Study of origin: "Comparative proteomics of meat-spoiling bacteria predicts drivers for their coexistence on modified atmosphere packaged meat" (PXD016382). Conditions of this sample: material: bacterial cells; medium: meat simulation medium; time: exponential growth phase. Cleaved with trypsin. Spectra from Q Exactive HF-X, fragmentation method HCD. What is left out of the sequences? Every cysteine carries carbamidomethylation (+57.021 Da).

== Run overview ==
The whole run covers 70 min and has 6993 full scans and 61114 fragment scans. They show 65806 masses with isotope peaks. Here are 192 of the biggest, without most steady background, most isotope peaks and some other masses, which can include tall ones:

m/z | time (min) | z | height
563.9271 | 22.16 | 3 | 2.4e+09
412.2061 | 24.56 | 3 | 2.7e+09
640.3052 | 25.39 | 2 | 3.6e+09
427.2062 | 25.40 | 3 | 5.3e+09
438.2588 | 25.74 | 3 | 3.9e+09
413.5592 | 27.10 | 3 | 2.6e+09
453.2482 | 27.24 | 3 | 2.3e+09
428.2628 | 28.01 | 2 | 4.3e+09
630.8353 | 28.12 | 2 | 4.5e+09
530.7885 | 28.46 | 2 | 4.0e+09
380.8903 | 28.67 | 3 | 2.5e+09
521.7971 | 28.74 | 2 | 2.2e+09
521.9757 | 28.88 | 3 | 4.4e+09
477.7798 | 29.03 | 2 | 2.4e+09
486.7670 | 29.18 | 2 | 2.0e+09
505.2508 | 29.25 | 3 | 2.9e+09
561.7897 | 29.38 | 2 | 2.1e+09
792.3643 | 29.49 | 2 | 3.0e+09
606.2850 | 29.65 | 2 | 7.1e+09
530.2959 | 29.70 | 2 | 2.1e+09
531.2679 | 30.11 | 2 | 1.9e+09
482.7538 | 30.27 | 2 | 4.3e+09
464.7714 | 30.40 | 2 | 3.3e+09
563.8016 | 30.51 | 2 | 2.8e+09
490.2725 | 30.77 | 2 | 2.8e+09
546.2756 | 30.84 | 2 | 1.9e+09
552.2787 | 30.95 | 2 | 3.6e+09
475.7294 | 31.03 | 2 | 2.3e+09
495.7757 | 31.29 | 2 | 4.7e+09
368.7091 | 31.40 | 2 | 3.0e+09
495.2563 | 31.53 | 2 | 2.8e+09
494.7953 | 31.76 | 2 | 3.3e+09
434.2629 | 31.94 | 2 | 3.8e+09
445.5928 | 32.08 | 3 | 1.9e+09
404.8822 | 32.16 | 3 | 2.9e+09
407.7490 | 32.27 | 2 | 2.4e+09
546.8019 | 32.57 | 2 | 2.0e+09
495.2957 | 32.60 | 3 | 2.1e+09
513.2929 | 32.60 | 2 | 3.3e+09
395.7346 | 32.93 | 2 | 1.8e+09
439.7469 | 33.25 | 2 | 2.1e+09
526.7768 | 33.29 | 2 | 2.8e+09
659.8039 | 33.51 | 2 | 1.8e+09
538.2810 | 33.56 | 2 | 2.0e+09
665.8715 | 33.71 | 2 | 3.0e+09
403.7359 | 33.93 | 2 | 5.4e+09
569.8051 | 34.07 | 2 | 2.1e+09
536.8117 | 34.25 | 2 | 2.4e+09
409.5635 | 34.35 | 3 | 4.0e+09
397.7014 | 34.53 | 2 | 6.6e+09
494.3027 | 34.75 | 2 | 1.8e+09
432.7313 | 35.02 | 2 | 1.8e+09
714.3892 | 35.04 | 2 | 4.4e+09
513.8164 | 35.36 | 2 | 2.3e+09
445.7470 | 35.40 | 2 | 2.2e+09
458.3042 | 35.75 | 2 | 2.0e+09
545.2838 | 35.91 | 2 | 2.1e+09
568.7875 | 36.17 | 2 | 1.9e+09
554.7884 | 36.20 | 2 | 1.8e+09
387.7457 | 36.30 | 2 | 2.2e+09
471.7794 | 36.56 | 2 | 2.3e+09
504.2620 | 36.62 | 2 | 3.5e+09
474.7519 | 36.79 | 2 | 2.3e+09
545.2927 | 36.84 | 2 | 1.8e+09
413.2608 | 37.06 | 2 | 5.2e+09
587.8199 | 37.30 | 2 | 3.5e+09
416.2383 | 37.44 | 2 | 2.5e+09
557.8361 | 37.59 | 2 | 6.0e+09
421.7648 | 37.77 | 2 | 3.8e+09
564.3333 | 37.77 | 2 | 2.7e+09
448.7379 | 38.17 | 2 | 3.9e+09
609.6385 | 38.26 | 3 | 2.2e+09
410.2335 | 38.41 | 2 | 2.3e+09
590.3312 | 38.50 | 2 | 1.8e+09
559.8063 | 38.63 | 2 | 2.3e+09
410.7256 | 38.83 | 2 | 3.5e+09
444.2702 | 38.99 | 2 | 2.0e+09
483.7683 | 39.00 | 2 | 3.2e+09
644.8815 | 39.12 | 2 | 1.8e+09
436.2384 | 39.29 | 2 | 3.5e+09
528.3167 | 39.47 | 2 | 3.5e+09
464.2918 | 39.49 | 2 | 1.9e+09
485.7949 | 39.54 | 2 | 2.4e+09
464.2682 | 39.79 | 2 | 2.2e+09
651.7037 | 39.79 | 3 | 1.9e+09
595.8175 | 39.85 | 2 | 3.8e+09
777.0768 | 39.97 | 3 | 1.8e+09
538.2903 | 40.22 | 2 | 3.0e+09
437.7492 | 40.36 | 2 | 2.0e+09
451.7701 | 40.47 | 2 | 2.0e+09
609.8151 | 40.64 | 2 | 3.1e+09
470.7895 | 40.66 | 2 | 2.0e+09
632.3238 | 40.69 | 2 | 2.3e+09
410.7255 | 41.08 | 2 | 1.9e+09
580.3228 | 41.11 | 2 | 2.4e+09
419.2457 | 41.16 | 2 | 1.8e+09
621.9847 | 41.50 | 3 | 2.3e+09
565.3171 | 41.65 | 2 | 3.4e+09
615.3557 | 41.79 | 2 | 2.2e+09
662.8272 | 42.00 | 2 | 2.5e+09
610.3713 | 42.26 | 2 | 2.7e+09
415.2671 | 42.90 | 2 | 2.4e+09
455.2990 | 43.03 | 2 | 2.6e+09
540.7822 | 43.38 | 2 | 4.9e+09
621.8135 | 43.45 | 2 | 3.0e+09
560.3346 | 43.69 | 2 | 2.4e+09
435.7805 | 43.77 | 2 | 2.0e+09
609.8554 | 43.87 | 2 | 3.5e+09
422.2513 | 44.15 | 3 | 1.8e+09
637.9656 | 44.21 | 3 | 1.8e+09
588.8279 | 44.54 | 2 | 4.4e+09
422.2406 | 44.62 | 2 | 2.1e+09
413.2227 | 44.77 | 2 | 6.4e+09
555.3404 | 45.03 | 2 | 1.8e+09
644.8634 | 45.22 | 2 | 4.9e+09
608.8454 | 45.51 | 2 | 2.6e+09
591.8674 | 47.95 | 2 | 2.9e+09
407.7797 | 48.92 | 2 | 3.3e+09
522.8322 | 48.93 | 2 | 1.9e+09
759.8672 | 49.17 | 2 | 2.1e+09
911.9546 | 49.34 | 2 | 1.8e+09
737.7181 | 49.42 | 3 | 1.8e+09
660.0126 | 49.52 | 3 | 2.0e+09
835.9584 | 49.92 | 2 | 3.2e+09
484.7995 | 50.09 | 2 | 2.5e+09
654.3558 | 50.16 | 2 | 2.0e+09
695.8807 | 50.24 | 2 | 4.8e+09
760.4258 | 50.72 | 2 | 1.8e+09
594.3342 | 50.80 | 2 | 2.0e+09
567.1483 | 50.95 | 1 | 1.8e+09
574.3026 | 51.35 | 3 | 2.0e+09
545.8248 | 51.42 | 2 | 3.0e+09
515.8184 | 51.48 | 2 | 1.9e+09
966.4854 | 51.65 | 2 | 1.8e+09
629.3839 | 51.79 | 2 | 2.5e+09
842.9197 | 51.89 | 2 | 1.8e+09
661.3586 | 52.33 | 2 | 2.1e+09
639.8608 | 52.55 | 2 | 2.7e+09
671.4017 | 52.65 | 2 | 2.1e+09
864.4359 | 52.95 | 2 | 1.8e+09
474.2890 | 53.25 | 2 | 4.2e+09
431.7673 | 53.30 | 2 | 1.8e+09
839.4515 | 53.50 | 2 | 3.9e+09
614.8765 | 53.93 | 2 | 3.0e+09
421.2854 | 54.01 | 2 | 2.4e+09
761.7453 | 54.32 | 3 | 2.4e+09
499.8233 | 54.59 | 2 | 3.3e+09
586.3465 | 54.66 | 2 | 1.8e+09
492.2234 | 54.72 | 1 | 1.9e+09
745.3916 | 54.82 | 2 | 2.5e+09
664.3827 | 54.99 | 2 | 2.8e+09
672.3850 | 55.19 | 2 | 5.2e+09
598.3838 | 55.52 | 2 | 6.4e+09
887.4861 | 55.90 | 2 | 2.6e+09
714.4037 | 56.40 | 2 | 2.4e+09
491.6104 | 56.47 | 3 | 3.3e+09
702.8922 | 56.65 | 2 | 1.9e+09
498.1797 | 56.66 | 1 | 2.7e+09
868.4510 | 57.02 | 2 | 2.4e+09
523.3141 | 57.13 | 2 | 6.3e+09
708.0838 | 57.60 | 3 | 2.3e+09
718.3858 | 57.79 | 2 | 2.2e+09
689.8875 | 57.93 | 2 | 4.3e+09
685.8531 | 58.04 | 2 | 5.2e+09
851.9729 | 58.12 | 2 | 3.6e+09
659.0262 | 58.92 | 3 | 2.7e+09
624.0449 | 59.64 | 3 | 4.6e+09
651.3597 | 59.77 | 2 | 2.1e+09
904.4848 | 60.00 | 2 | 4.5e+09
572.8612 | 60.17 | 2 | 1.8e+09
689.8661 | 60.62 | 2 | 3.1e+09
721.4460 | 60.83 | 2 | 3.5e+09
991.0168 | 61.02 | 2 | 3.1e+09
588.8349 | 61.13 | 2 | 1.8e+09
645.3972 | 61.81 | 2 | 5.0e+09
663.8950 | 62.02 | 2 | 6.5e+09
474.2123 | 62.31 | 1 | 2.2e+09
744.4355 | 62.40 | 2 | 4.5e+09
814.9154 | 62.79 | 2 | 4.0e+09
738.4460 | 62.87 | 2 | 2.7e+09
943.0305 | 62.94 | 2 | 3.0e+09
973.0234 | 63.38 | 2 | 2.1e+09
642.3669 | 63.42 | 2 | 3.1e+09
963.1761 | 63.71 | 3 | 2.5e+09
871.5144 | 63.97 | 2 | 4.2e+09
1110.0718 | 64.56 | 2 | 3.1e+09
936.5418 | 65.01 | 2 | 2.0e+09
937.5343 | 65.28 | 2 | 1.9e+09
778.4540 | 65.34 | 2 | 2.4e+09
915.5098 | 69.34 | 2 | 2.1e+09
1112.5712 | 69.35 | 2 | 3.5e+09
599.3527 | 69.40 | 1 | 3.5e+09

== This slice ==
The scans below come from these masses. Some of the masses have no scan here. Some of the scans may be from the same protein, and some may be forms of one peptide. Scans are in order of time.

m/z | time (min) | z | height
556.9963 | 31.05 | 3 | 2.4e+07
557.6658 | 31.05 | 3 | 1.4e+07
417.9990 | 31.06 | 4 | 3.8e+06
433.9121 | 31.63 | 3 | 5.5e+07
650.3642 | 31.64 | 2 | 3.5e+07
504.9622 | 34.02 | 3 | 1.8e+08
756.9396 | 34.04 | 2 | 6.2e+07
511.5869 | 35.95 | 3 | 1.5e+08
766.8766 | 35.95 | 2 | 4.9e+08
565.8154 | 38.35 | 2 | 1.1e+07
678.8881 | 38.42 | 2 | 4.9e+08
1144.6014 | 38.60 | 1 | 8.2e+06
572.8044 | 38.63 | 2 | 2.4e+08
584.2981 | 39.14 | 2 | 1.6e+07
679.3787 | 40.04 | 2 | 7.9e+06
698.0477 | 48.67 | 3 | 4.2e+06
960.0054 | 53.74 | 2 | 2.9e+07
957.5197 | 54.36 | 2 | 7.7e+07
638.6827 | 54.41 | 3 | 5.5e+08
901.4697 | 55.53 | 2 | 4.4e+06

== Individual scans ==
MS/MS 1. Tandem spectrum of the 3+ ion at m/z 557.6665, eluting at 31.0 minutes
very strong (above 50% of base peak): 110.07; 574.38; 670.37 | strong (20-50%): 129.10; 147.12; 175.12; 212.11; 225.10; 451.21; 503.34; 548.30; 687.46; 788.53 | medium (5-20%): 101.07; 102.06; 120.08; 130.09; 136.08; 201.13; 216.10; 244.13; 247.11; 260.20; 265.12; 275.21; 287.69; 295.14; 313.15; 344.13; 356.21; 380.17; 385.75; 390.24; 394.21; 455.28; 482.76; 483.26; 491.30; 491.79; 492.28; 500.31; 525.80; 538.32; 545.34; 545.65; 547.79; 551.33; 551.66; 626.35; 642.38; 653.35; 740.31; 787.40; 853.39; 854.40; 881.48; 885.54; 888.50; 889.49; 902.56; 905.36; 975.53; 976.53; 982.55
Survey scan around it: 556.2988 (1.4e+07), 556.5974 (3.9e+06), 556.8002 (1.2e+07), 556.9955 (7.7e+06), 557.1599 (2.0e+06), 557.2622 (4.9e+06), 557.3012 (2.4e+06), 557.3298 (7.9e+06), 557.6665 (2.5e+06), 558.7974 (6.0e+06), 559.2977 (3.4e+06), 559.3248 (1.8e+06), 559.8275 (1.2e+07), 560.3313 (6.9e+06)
First choice: RQAVTNPNTIASIKR at M+2 99%
What each peak is: {"Imm-Q": 101.07, "y1": 175.12, "int(VT)": 201.13, "int(NP)": 212.11, "int(TN)": 216.10, "y5++": 287.69, "int(TNP-H2O)": 295.14, "int(TNP)": 313.15, "b3": 356.21, "y7-H2O++": 385.75, "b4": 455.28, "b9-H2O++": 482.76, "b9-H2O++ M+1": 483.26, "y9-H2O++": 491.30, "y9-NH3++": 491.79, "y9++": 500.31, "y4": 503.34, "b5-H2O": 538.32, "y5": 574.38, "a6": 642.38, "b6-NH3": 653.35, "b6": 670.37, "y6": 687.46, "b8": 881.48, "y8": 902.56}

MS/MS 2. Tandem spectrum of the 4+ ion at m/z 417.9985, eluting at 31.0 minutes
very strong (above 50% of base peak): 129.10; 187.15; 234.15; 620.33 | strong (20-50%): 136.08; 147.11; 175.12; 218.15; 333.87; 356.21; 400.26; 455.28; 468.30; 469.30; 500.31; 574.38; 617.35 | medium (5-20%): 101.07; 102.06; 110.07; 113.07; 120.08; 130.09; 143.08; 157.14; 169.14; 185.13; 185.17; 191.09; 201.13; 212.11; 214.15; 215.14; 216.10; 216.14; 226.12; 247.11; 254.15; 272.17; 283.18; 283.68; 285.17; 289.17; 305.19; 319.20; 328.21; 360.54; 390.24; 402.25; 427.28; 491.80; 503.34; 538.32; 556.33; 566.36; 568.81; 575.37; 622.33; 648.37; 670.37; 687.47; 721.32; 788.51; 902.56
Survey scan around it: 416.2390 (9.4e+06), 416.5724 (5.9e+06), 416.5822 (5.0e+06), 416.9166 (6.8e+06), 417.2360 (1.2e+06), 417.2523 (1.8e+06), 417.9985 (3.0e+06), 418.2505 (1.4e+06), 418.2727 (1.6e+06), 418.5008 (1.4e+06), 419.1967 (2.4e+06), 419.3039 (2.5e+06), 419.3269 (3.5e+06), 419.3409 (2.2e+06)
First choice: RQAVTNPNTIASIKR 99%
What each peak is: {"Imm-Q": 101.07, "y1": 175.12, "b2": 285.17, "a3": 328.21, "y9+++": 333.87, "b3": 356.21, "int(ASIK)": 400.26, "a4": 427.28, "b4": 455.28, "y9-NH3++": 491.80, "y9++": 500.31, "y4": 503.34, "b5-H2O": 538.32, "b5": 556.33, "y5": 574.38, "b6": 670.37, "y6": 687.47, "y7": 788.51, "y8": 902.56}

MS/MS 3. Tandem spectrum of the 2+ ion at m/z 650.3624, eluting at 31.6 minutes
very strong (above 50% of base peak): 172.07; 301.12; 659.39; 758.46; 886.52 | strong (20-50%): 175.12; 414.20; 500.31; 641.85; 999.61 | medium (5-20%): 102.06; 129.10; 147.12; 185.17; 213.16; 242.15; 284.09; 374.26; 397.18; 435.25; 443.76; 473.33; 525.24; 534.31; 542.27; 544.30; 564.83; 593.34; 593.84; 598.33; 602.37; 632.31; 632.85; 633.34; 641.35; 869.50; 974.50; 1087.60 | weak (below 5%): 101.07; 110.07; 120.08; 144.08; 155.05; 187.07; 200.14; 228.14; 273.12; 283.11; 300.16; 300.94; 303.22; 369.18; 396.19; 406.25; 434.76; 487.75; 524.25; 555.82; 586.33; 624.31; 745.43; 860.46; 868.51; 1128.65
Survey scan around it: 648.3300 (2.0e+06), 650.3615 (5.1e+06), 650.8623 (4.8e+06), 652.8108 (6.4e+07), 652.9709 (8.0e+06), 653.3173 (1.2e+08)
First choice: NGEIQVGEVAKR 99%
What each peak is: {"Imm-Q": 101.07, "Imm-E": 102.06, "a2": 144.08, "b2-NH3": 155.05, "b2": 172.07, "y1": 175.12, "int(GE)": 187.07, "int(AK)": 200.14, "int(QV)": 228.14, "int(IQ)": 242.15, "a3": 273.12, "b3-H2O": 283.11, "b3-NH3": 284.09, "int(GEI)": 300.16, "b3": 301.12, "y2": 303.22, "y3": 374.26, "b4-H2O": 396.19, "b4-NH3": 397.18, "b4": 414.20, "y8-H2O++": 434.76, "y8-NH3++": 435.25, "y8++": 443.76, "y4": 473.33, "y9++": 500.31, "b5-H2O": 524.25, "b5-NH3": 525.24, "b5": 542.27, "y10-H2O++": 555.82, "y10++": 564.83, "y11++": 593.34, "y5": 602.37, "b6-NH3": 624.31, "p-NH3++": 641.85, "y6": 659.39, "y7": 758.46, "y8-H2O": 868.51, "y8-NH3": 869.50, "y8": 886.52, "y9": 999.61, "y10": 1128.65}
Likely also present: IVINDKDQNLK, 2+, precursor 650.38. Ions: y1 147.12, b2 213.16, y6 745.43, y7 860.46, y8 974.50, y9 1087.60

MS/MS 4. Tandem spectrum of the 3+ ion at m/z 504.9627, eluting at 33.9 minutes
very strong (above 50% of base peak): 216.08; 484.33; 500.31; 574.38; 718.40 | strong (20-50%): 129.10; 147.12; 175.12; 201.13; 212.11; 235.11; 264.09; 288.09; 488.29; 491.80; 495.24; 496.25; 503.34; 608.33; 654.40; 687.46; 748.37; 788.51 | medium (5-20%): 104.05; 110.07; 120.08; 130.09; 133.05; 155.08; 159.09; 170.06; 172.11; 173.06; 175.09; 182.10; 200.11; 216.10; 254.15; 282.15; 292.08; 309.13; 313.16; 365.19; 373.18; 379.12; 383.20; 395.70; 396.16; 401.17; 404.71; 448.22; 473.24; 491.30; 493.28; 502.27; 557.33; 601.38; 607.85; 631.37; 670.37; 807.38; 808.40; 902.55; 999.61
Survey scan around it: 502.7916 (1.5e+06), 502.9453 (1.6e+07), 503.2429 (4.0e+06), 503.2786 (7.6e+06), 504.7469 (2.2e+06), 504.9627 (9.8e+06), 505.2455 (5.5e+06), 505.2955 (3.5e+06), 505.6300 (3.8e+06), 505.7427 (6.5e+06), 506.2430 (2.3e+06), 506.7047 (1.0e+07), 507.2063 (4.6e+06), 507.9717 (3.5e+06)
Against scan 2, this peptide measures about 156.10 Da lighter. Shared peaks include scan 2's y1, y4, y5, y6, y7, y8 and y9++. Moved by the same mass: scan 2's b3 to 200.11 (b2 here).
First choice: QAVTNPNTIASIKR 99%
What each peak is: {"a2": 172.11, "y1": 175.12, "b2-H2O": 182.10, "b2": 200.11, "b3-NH3": 282.15, "int(TNP)": 313.16, "b4-NH3": 383.20, "y9-H2O++": 491.30, "y9-NH3++": 491.80, "b5-H2O": 496.25, "y9++": 500.31, "y4": 503.34, "y10++": 557.33, "y5": 574.38, "y11++": 607.85, "y6": 687.46, "y7": 788.51, "b8-H2O": 808.40, "y8": 902.55, "y9": 999.61}
Likely also present: CMSM(ox)PLVR, 2+, precursor 505.24. Ions: b2 292.08, b3 379.12, y4 484.33, y5 631.37, y6 718.40

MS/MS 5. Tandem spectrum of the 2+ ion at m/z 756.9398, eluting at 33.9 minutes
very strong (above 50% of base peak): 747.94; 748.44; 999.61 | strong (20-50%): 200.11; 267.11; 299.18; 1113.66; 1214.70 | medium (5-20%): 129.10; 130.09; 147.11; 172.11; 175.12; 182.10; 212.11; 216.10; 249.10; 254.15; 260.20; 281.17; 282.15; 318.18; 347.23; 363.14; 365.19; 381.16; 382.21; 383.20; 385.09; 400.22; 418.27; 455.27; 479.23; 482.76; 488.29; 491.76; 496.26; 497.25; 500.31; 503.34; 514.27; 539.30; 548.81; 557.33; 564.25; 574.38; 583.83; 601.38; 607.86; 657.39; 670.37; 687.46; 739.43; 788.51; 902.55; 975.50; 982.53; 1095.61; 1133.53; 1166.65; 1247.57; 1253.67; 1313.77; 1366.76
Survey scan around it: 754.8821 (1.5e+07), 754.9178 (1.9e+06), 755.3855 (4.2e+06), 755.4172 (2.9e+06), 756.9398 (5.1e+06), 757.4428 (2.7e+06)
Same neutral mass as scan 4, in a different charge state and at about the same time. Recurring here: that scan's y5, y6, y7, y8, y9, y9++, y10++ and y11++.
First choice: QAVTNPNTIASIKR 99%
What each peak is: {"a2": 172.11, "y1": 175.12, "b2-H2O": 182.10, "b2": 200.11, "int(NP)": 212.11, "int(TN)": 216.10, "b3-H2O": 281.17, "b3-NH3": 282.15, "b3": 299.18, "b4-H2O": 382.21, "b4-NH3": 383.20, "b4": 400.22, "b5-H2O": 496.26, "b5-NH3": 497.25, "y9++": 500.31, "y4": 503.34, "b5": 514.27, "y10-NH3++": 548.81, "y10++": 557.33, "y5": 574.38, "y11++": 607.86, "y12++": 657.39, "y6": 687.46, "p-H2O++": 747.94, "p-H2O++ M+1": 748.44, "y7": 788.51, "y8": 902.55, "y9": 999.61, "y10": 1113.66, "y11": 1214.70, "y12": 1313.77}

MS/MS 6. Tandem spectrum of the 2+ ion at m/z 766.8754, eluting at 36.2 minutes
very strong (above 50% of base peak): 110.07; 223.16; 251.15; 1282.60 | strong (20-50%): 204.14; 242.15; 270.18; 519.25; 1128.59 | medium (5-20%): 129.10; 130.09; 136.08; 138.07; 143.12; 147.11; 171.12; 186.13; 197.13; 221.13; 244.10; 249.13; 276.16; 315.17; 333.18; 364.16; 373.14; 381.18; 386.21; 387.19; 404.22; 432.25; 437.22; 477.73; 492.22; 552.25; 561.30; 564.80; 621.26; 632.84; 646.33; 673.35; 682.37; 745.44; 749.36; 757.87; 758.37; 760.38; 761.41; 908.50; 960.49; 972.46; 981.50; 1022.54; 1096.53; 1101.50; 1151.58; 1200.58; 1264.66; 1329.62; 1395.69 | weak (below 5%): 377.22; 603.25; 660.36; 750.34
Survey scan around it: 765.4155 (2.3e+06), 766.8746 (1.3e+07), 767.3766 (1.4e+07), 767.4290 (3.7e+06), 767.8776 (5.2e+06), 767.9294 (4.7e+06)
First choice: HIGEDGYTVEVEGK 99%
What each peak is: {"Imm-H": 110.07, "y1-H2O": 129.10, "y1-NH3": 130.09, "Imm-Y": 136.08, "y1": 147.11, "y2-H2O": 186.13, "y2": 204.14, "a2": 223.16, "b2": 251.15, "y3-H2O": 315.17, "y3": 333.18, "y4": 432.25, "b4": 437.22, "b9-H2O++": 477.73, "b5": 552.25, "y5": 561.30, "y6": 660.36, "p-H2O++": 757.87, "p-H2O++ M+1": 758.37, "y7": 761.41, "b9": 972.46, "y9": 981.50, "y10": 1096.53, "b10": 1101.50, "b11": 1200.58, "y12": 1282.60, "b12": 1329.62, "y13": 1395.69}
Likely also present: AVVIENYGGKDQLK, 2+, precursor 767.43. Ions: b2 171.12, b3 270.18, y8 908.50, y9 1022.54, y10 1151.58

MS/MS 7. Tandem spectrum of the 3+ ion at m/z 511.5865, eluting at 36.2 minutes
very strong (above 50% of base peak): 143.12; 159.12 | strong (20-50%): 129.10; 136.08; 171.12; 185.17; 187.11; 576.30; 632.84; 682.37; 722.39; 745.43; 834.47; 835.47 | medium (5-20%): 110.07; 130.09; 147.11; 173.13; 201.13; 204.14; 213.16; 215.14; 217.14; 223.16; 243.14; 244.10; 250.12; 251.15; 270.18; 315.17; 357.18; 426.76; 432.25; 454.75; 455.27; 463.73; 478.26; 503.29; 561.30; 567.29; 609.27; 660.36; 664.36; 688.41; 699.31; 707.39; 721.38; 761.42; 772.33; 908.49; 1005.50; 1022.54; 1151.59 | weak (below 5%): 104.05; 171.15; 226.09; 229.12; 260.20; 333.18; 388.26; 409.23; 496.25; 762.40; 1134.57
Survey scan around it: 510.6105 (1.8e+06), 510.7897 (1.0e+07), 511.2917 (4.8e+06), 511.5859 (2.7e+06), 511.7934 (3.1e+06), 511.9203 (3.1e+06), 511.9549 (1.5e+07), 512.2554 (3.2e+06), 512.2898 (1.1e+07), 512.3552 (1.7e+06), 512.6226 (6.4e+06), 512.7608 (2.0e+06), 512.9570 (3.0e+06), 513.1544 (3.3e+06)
Same neutral mass as scan 6, at another charge and at about the same time. Recurring here: that scan's b2, y1, y2, y3, y4, y5, y6 and y7.
First choice: HIGEDGYTVEVEGK 99%
What each peak is: {"Imm-H": 110.07, "y1-H2O": 129.10, "y1-NH3": 130.09, "Imm-Y": 136.08, "y1": 147.11, "y2-NH3": 187.11, "y2": 204.14, "a2": 223.16, "b2": 251.15, "y3-H2O": 315.17, "y3": 333.18, "y4": 432.25, "y5": 561.30, "b6": 609.27, "y6": 660.36, "y7": 761.42, "b7": 772.33}
Likely also present: AVVIENYGGKDQLK, 3+, precursor 511.95. Ions: b2 171.12, y2 260.20, b3 270.18, y3 388.26, y4 503.29, y6 688.41, y7 745.43, y8 908.49, y9 1022.54, y10 1151.59

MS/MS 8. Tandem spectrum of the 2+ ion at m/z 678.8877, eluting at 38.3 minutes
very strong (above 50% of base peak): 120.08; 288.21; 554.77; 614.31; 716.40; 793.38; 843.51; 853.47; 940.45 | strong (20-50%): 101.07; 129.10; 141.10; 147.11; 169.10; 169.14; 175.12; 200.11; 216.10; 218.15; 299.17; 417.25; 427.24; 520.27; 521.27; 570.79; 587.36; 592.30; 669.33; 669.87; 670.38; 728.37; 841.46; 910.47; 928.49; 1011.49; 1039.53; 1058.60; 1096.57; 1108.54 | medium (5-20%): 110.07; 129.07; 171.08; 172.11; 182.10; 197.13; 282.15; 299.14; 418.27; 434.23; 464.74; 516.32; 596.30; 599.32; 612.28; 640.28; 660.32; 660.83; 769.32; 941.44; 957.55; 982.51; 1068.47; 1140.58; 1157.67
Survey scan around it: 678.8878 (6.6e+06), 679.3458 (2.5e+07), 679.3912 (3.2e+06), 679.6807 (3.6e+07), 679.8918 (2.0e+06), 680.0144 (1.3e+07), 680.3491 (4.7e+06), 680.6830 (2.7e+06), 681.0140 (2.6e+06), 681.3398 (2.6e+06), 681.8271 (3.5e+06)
Compared with scan 5, this peptide measures about 156.10 Da lighter. Recurring here: that scan's b2 and b3. Moved by the same mass: that scan's y5 to 418.27 (y4 here), y9 to 843.51 (y8 here), y10 to 957.55 (y9 here), y11 to 1058.60 (y10 here), y12 to 1157.67 (y11 here).
First choice: QAVTNPNTIASIK 99%
What each peak is: {"a1": 101.07, "y1-H2O": 129.10, "y1": 147.11, "a2": 172.11, "b2-H2O": 182.10, "b2": 200.11, "b3-NH3": 282.15, "b3": 299.17, "y4": 418.27, "y8": 843.51, "y9": 957.55, "y10": 1058.60, "y11": 1157.67}

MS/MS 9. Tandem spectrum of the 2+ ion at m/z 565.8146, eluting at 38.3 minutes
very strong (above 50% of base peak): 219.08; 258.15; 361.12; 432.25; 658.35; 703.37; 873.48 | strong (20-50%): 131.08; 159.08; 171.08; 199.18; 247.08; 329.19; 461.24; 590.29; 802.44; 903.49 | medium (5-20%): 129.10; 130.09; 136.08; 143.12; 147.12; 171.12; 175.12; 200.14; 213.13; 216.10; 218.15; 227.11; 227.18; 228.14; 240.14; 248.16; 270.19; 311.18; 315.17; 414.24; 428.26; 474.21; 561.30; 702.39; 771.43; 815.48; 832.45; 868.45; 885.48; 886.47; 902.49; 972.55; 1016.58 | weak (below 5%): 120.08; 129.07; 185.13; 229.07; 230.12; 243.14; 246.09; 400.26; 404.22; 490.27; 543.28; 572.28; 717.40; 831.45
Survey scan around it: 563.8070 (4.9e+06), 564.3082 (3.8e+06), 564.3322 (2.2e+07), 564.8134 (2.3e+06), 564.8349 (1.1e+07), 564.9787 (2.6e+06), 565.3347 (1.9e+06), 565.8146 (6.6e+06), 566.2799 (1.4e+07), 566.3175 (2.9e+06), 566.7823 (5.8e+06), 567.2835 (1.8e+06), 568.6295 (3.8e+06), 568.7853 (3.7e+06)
First choice: SAVAVLEGGEAK 99%
What each peak is: {"y1-H2O": 129.10, "y1-NH3": 130.09, "a2": 131.08, "y1": 147.12, "b2": 159.08, "y2-H2O": 200.14, "y2": 218.15, "b3-H2O": 240.14, "b3": 258.15, "int(VAV)": 270.19, "b4-H2O": 311.18, "b4": 329.19, "a5": 400.26, "y4": 404.22, "b5": 428.26, "y5": 461.24, "y6-H2O": 572.28, "y6": 590.29, "y7": 703.37, "y8": 802.44, "y9": 873.48, "y10": 972.55}

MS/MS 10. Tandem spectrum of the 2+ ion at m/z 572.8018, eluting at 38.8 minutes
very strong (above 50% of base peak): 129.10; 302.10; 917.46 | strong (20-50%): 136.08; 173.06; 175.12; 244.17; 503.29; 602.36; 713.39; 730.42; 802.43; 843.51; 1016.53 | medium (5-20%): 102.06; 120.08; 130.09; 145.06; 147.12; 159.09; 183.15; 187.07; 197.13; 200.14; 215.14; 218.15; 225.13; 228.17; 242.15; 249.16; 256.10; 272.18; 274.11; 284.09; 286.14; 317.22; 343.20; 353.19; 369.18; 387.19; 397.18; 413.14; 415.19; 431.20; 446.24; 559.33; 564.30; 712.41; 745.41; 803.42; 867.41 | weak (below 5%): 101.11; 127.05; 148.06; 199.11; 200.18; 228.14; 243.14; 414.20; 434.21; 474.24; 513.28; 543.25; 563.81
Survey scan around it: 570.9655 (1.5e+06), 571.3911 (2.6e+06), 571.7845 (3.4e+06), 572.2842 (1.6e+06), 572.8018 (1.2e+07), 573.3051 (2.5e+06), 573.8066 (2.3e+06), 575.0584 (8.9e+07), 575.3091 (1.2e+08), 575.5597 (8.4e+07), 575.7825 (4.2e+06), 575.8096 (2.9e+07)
First choice: N(deam)GEIQVGEVAK 99%
What each peak is: {"Imm-K": 101.11, "Imm-E": 102.06, "y1-H2O": 129.10, "y1-NH3": 130.09, "a2": 145.06, "y1": 147.12, "b2": 173.06, "int(GE)": 187.07, "y2-H2O": 200.14, "int(EI-CO)": 215.14, "y2": 218.15, "int(EI-H2O)": 225.13, "int(QV)": 228.14, "int(IQ)": 242.15, "int(EI)": 243.14, "a3": 274.11, "b3-H2O": 284.09, "int(VGE)": 286.14, "b3": 302.10, "y3": 317.22, "a4": 387.19, "b4-H2O": 397.18, "int(QVGE)": 414.20, "b4": 415.19, "y5": 503.29, "b5": 543.25, "y6": 602.36, "y7-H2O": 712.41, "y7-NH3": 713.39, "y7": 730.42, "y8": 843.51}

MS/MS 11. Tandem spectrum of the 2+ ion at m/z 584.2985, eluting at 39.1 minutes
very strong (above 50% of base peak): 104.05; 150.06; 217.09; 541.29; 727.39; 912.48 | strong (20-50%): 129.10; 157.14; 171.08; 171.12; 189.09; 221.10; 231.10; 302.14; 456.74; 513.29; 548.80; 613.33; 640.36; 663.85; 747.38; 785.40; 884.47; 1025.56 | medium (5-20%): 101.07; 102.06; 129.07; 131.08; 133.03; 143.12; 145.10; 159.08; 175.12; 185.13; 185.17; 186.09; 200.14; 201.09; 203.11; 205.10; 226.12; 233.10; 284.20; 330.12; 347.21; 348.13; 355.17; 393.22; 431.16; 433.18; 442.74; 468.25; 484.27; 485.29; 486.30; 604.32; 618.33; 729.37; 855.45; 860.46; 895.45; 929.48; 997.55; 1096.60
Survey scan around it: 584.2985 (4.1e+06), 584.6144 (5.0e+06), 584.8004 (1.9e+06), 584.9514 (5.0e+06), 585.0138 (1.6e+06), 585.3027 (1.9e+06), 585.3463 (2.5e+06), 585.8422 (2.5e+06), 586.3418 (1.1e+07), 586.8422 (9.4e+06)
First choice: KYTPQEISAM 90%
What each peak is: {"Imm-Q": 101.07, "Imm-E": 102.06, "Imm-M": 104.05, "y1": 150.06, "y2": 221.10, "b3": 393.22, "b5": 618.33, "b6": 747.38, "b7": 860.46, "b8-H2O": 929.48}

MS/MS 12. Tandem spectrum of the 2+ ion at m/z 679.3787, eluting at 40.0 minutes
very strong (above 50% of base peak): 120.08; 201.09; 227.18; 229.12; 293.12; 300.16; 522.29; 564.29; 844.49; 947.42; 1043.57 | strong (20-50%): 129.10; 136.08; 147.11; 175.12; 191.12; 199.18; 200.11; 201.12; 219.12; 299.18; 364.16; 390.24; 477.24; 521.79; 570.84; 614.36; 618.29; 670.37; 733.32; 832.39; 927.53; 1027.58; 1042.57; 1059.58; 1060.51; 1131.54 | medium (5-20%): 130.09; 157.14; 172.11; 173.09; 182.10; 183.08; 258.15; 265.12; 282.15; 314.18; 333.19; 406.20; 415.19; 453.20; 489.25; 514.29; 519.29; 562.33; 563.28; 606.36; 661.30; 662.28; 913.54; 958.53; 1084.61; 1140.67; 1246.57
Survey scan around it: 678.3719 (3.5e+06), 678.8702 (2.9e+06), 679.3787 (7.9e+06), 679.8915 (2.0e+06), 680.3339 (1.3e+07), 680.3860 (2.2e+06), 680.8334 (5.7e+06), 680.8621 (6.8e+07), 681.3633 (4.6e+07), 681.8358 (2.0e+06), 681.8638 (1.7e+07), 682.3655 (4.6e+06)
Against scan 8, this peptide measures about 0.98 Da heavier. The peaks in common include that scan's b2, b3 and y1. Moved by the same mass: scan 8's y8 to 844.49, y9 to 958.53, y10 to 1059.58.
First choice: QAVTNPN(deam)TIASIK 80%
What each peak is: {"y1-H2O": 129.10, "y1-NH3": 130.09, "y1": 147.11, "a2": 172.11, "b2-H2O": 182.10, "b2-NH3": 183.08, "b2": 200.11, "b3-NH3": 282.15, "b3": 299.18, "p-H2O++": 670.37, "y8": 844.49, "y9": 958.53, "y10": 1059.58}

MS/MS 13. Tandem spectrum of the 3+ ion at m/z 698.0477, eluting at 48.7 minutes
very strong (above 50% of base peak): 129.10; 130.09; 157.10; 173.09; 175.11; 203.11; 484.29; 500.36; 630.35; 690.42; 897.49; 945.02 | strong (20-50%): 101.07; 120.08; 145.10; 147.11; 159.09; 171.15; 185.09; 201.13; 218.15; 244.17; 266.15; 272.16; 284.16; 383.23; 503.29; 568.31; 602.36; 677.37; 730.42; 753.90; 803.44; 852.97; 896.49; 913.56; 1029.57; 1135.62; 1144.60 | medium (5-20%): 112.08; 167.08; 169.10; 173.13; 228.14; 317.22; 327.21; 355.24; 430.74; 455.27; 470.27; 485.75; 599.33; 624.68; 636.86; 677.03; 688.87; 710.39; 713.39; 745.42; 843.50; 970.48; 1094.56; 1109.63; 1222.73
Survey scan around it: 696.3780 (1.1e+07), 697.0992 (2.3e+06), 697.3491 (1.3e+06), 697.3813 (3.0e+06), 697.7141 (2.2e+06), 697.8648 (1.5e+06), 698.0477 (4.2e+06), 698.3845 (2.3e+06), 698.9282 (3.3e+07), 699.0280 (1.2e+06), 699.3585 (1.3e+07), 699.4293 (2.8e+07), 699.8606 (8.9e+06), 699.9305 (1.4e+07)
First choice: TTPSVVSFKN(deam)GEIQVGEVAK at M+1 90%
What each peak is: {"Imm-Q": 101.07, "Imm-F": 120.08, "y1-H2O": 129.10, "y1-NH3": 130.09, "y1": 147.11, "int(VG)": 157.10, "a2": 175.11, "b2-H2O": 185.09, "y2-NH3": 201.13, "b2": 203.11, "y2": 218.15, "int(QV)": 228.14, "int(PSV-H2O)": 266.15, "a3": 272.16, "int(PSV)": 284.16, "y3": 317.22, "int(PSVV)": 383.23, "int(EIQV)": 470.27, "y5": 503.29, "y6": 602.36, "y18+++": 630.35, "y12++": 636.86, "y13++": 710.39, "y7-NH3": 713.39, "y7": 730.42, "y14++": 753.90, "y15++": 803.44, "y8": 843.50, "y16++": 852.97, "y17++": 896.49, "y18++": 945.02, "y10": 1029.57, "y11": 1144.60}

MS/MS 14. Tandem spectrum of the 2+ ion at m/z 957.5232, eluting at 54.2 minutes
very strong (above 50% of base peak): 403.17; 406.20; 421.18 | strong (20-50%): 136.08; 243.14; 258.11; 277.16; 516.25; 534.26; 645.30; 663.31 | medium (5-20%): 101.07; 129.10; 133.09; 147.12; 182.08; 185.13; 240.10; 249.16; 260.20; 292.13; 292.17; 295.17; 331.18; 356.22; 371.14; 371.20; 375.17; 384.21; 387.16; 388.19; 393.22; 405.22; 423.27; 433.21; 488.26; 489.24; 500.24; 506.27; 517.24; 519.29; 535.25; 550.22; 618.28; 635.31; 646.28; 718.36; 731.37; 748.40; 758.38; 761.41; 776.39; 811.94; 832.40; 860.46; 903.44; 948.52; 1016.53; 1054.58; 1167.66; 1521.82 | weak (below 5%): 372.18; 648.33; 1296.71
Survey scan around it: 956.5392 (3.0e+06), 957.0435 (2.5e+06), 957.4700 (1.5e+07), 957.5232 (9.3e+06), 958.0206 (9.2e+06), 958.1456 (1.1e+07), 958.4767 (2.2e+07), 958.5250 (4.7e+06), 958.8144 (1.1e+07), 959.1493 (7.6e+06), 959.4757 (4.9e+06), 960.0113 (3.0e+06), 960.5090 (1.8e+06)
First choice: KYTPQEISAMTLQYLK 90%
What each peak is: {"Imm-Q": 101.07, "y1-H2O": 129.10, "Imm-Y": 136.08, "y1": 147.12, "y2": 260.20, "b2": 292.17, "b3": 393.22, "y3": 423.27, "y13++": 761.41, "y14++": 811.94, "b7": 860.46, "p-H2O++": 948.52, "y9": 1054.58, "y10": 1167.66, "y11": 1296.71, "y13": 1521.82}

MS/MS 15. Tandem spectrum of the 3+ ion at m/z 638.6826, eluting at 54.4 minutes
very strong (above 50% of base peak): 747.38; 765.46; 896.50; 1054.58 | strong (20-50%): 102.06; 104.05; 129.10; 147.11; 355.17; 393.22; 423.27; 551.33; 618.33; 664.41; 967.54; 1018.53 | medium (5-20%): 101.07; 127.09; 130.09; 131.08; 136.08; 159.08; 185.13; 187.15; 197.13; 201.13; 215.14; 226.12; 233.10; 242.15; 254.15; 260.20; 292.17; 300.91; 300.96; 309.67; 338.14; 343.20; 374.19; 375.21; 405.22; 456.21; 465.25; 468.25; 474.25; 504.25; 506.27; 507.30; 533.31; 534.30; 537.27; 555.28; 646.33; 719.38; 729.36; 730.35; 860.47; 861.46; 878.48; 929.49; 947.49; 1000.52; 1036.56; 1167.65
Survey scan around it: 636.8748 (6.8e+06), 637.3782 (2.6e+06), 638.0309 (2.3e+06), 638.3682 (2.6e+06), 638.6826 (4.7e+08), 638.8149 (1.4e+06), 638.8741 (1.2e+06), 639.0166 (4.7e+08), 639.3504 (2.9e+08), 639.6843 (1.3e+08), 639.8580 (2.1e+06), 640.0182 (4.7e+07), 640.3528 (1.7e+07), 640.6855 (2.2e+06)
The same neutral mass as scan 14, at another charge and at about the same time. Recurring here: scan 14's b2, b3, b7, y1, y2, y3, y9 and y10.
First choice: KYTPQEISAMTLQYLK 99%
What each peak is: {"Imm-Q": 101.07, "Imm-E": 102.06, "Imm-M": 104.05, "y1-H2O": 129.10, "y1-NH3": 130.09, "int(SA-CO)": 131.08, "Imm-Y": 136.08, "y1": 147.11, "int(SA)": 159.08, "int(TL-CO)": 187.15, "int(TL-H2O)": 197.13, "int(IS)": 201.13, "int(TL)": 215.14, "int(PQ)": 226.12, "int(MT)": 233.10, "int(LQ)": 242.15, "y2": 260.20, "b2": 292.17, "b5++": 309.67, "int(TLQ)": 343.20, "int(PQE)": 355.17, "b6++": 374.19, "b3-H2O": 375.21, "b3": 393.22, "int(LQY)": 405.22, "y3": 423.27, "int(TPQE)": 456.21, "b8-H2O++": 465.25, "int(PQEI)": 468.25, "b8++": 474.25, "int(TLQY)": 506.27, "y4-H2O": 533.31, "y4-NH3": 534.30, "y4": 551.33, "int(PQEIS)": 555.28, "b5": 618.33, "y5": 664.41, "a6": 719.38, "b6-H2O": 729.36, "b6-NH3": 730.35, "b6": 747.38, "y6": 765.46, "b7": 860.47, "y7-H2O": 878.48, "y7": 896.50, "b8-H2O": 929.49, "b8": 947.49, "y8": 967.54, "b9-H2O": 1000.52, "b9": 1018.53, "y9-H2O": 1036.56, "y9": 1054.58, "y10": 1167.65}

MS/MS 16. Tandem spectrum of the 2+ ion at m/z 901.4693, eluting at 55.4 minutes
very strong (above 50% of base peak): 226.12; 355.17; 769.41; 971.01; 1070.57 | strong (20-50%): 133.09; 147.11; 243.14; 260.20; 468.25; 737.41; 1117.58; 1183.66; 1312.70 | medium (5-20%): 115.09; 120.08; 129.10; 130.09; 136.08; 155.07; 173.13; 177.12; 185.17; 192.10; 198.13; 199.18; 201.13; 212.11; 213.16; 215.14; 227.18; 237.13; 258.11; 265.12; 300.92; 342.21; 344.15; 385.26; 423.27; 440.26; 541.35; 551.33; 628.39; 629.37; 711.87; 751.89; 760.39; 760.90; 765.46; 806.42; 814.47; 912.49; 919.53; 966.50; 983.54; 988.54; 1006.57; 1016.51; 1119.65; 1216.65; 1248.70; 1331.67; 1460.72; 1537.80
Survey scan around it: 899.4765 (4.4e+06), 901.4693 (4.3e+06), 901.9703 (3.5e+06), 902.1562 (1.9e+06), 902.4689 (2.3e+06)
Relative to scan 15, the neutral mass is about 112.10 Da lighter. Shared peaks include scan 15's y1, y2, y3, y4 and y6.
First choice: YTPQEISAM(ox)TLQYLK 99%
What each peak is: {"y1-H2O": 129.10, "y1-NH3": 130.09, "Imm-Y": 136.08, "y1": 147.11, "a2": 237.13, "y2": 260.20, "b2": 265.12, "int(PQE)": 355.17, "y3": 423.27, "int(PQEI)": 468.25, "y4": 551.33, "y12-H2O++": 711.87, "y13-CH4SO++": 737.41, "y13-NH3++": 760.90, "y6": 765.46, "y13++": 769.41, "y7": 912.49, "y8": 983.54, "y9-CH4SO": 1006.57, "y9": 1070.57, "y10-CH4SO": 1119.65, "y10": 1183.66, "y11-CH4SO": 1248.70, "y11": 1312.70}

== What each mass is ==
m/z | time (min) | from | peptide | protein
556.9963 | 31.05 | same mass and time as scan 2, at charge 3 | RQAVTNPNTIASIKR | dnaK
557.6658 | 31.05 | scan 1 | RQAVTNPNTIASIKR at M+2 | dnaK
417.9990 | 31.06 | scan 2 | RQAVTNPNTIASIKR | dnaK
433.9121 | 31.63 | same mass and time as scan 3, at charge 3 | NGEIQVGEVAKR | dnaK
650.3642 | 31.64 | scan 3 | NGEIQVGEVAKR | dnaK
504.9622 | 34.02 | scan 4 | QAVTNPNTIASIKR | dnaK
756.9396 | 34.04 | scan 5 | QAVTNPNTIASIKR | dnaK
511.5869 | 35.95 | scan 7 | HIGEDGYTVEVEGK | dnaK
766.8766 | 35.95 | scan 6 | HIGEDGYTVEVEGK | dnaK
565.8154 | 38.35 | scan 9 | SAVAVLEGGEAK | dnaK
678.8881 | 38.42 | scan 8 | QAVTNPNTIASIK | dnaK
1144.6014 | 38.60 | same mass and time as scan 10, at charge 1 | N(deam)GEIQVGEVAK | dnaK
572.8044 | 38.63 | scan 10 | N(deam)GEIQVGEVAK | dnaK
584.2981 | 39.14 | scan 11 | KYTPQEISAM | dnaK
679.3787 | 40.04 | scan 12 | QAVTNPN(deam)TIASIK (uncertain) | dnaK, if the peptide is right
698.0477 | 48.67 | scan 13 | TTPSVVSFKN(deam)GEIQVGEVAK at M+1 | dnaK
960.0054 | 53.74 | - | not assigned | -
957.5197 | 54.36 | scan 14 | KYTPQEISAMTLQYLK | dnaK
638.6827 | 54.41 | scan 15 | KYTPQEISAMTLQYLK | dnaK
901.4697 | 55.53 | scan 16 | YTPQEISAM(ox)TLQYLK | dnaK

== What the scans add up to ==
- Scans 1, 2, 3, 4, 5, 6, 7, 8, 9, 10, 11, 13, 14, 15 and 16: 11 peptides of Chaperone protein DnaK (dnaK, A0A7Z8G4H6). These scans cover residues 14-25 and 35-99 of its 608 residues. Scan 12 may belong here too.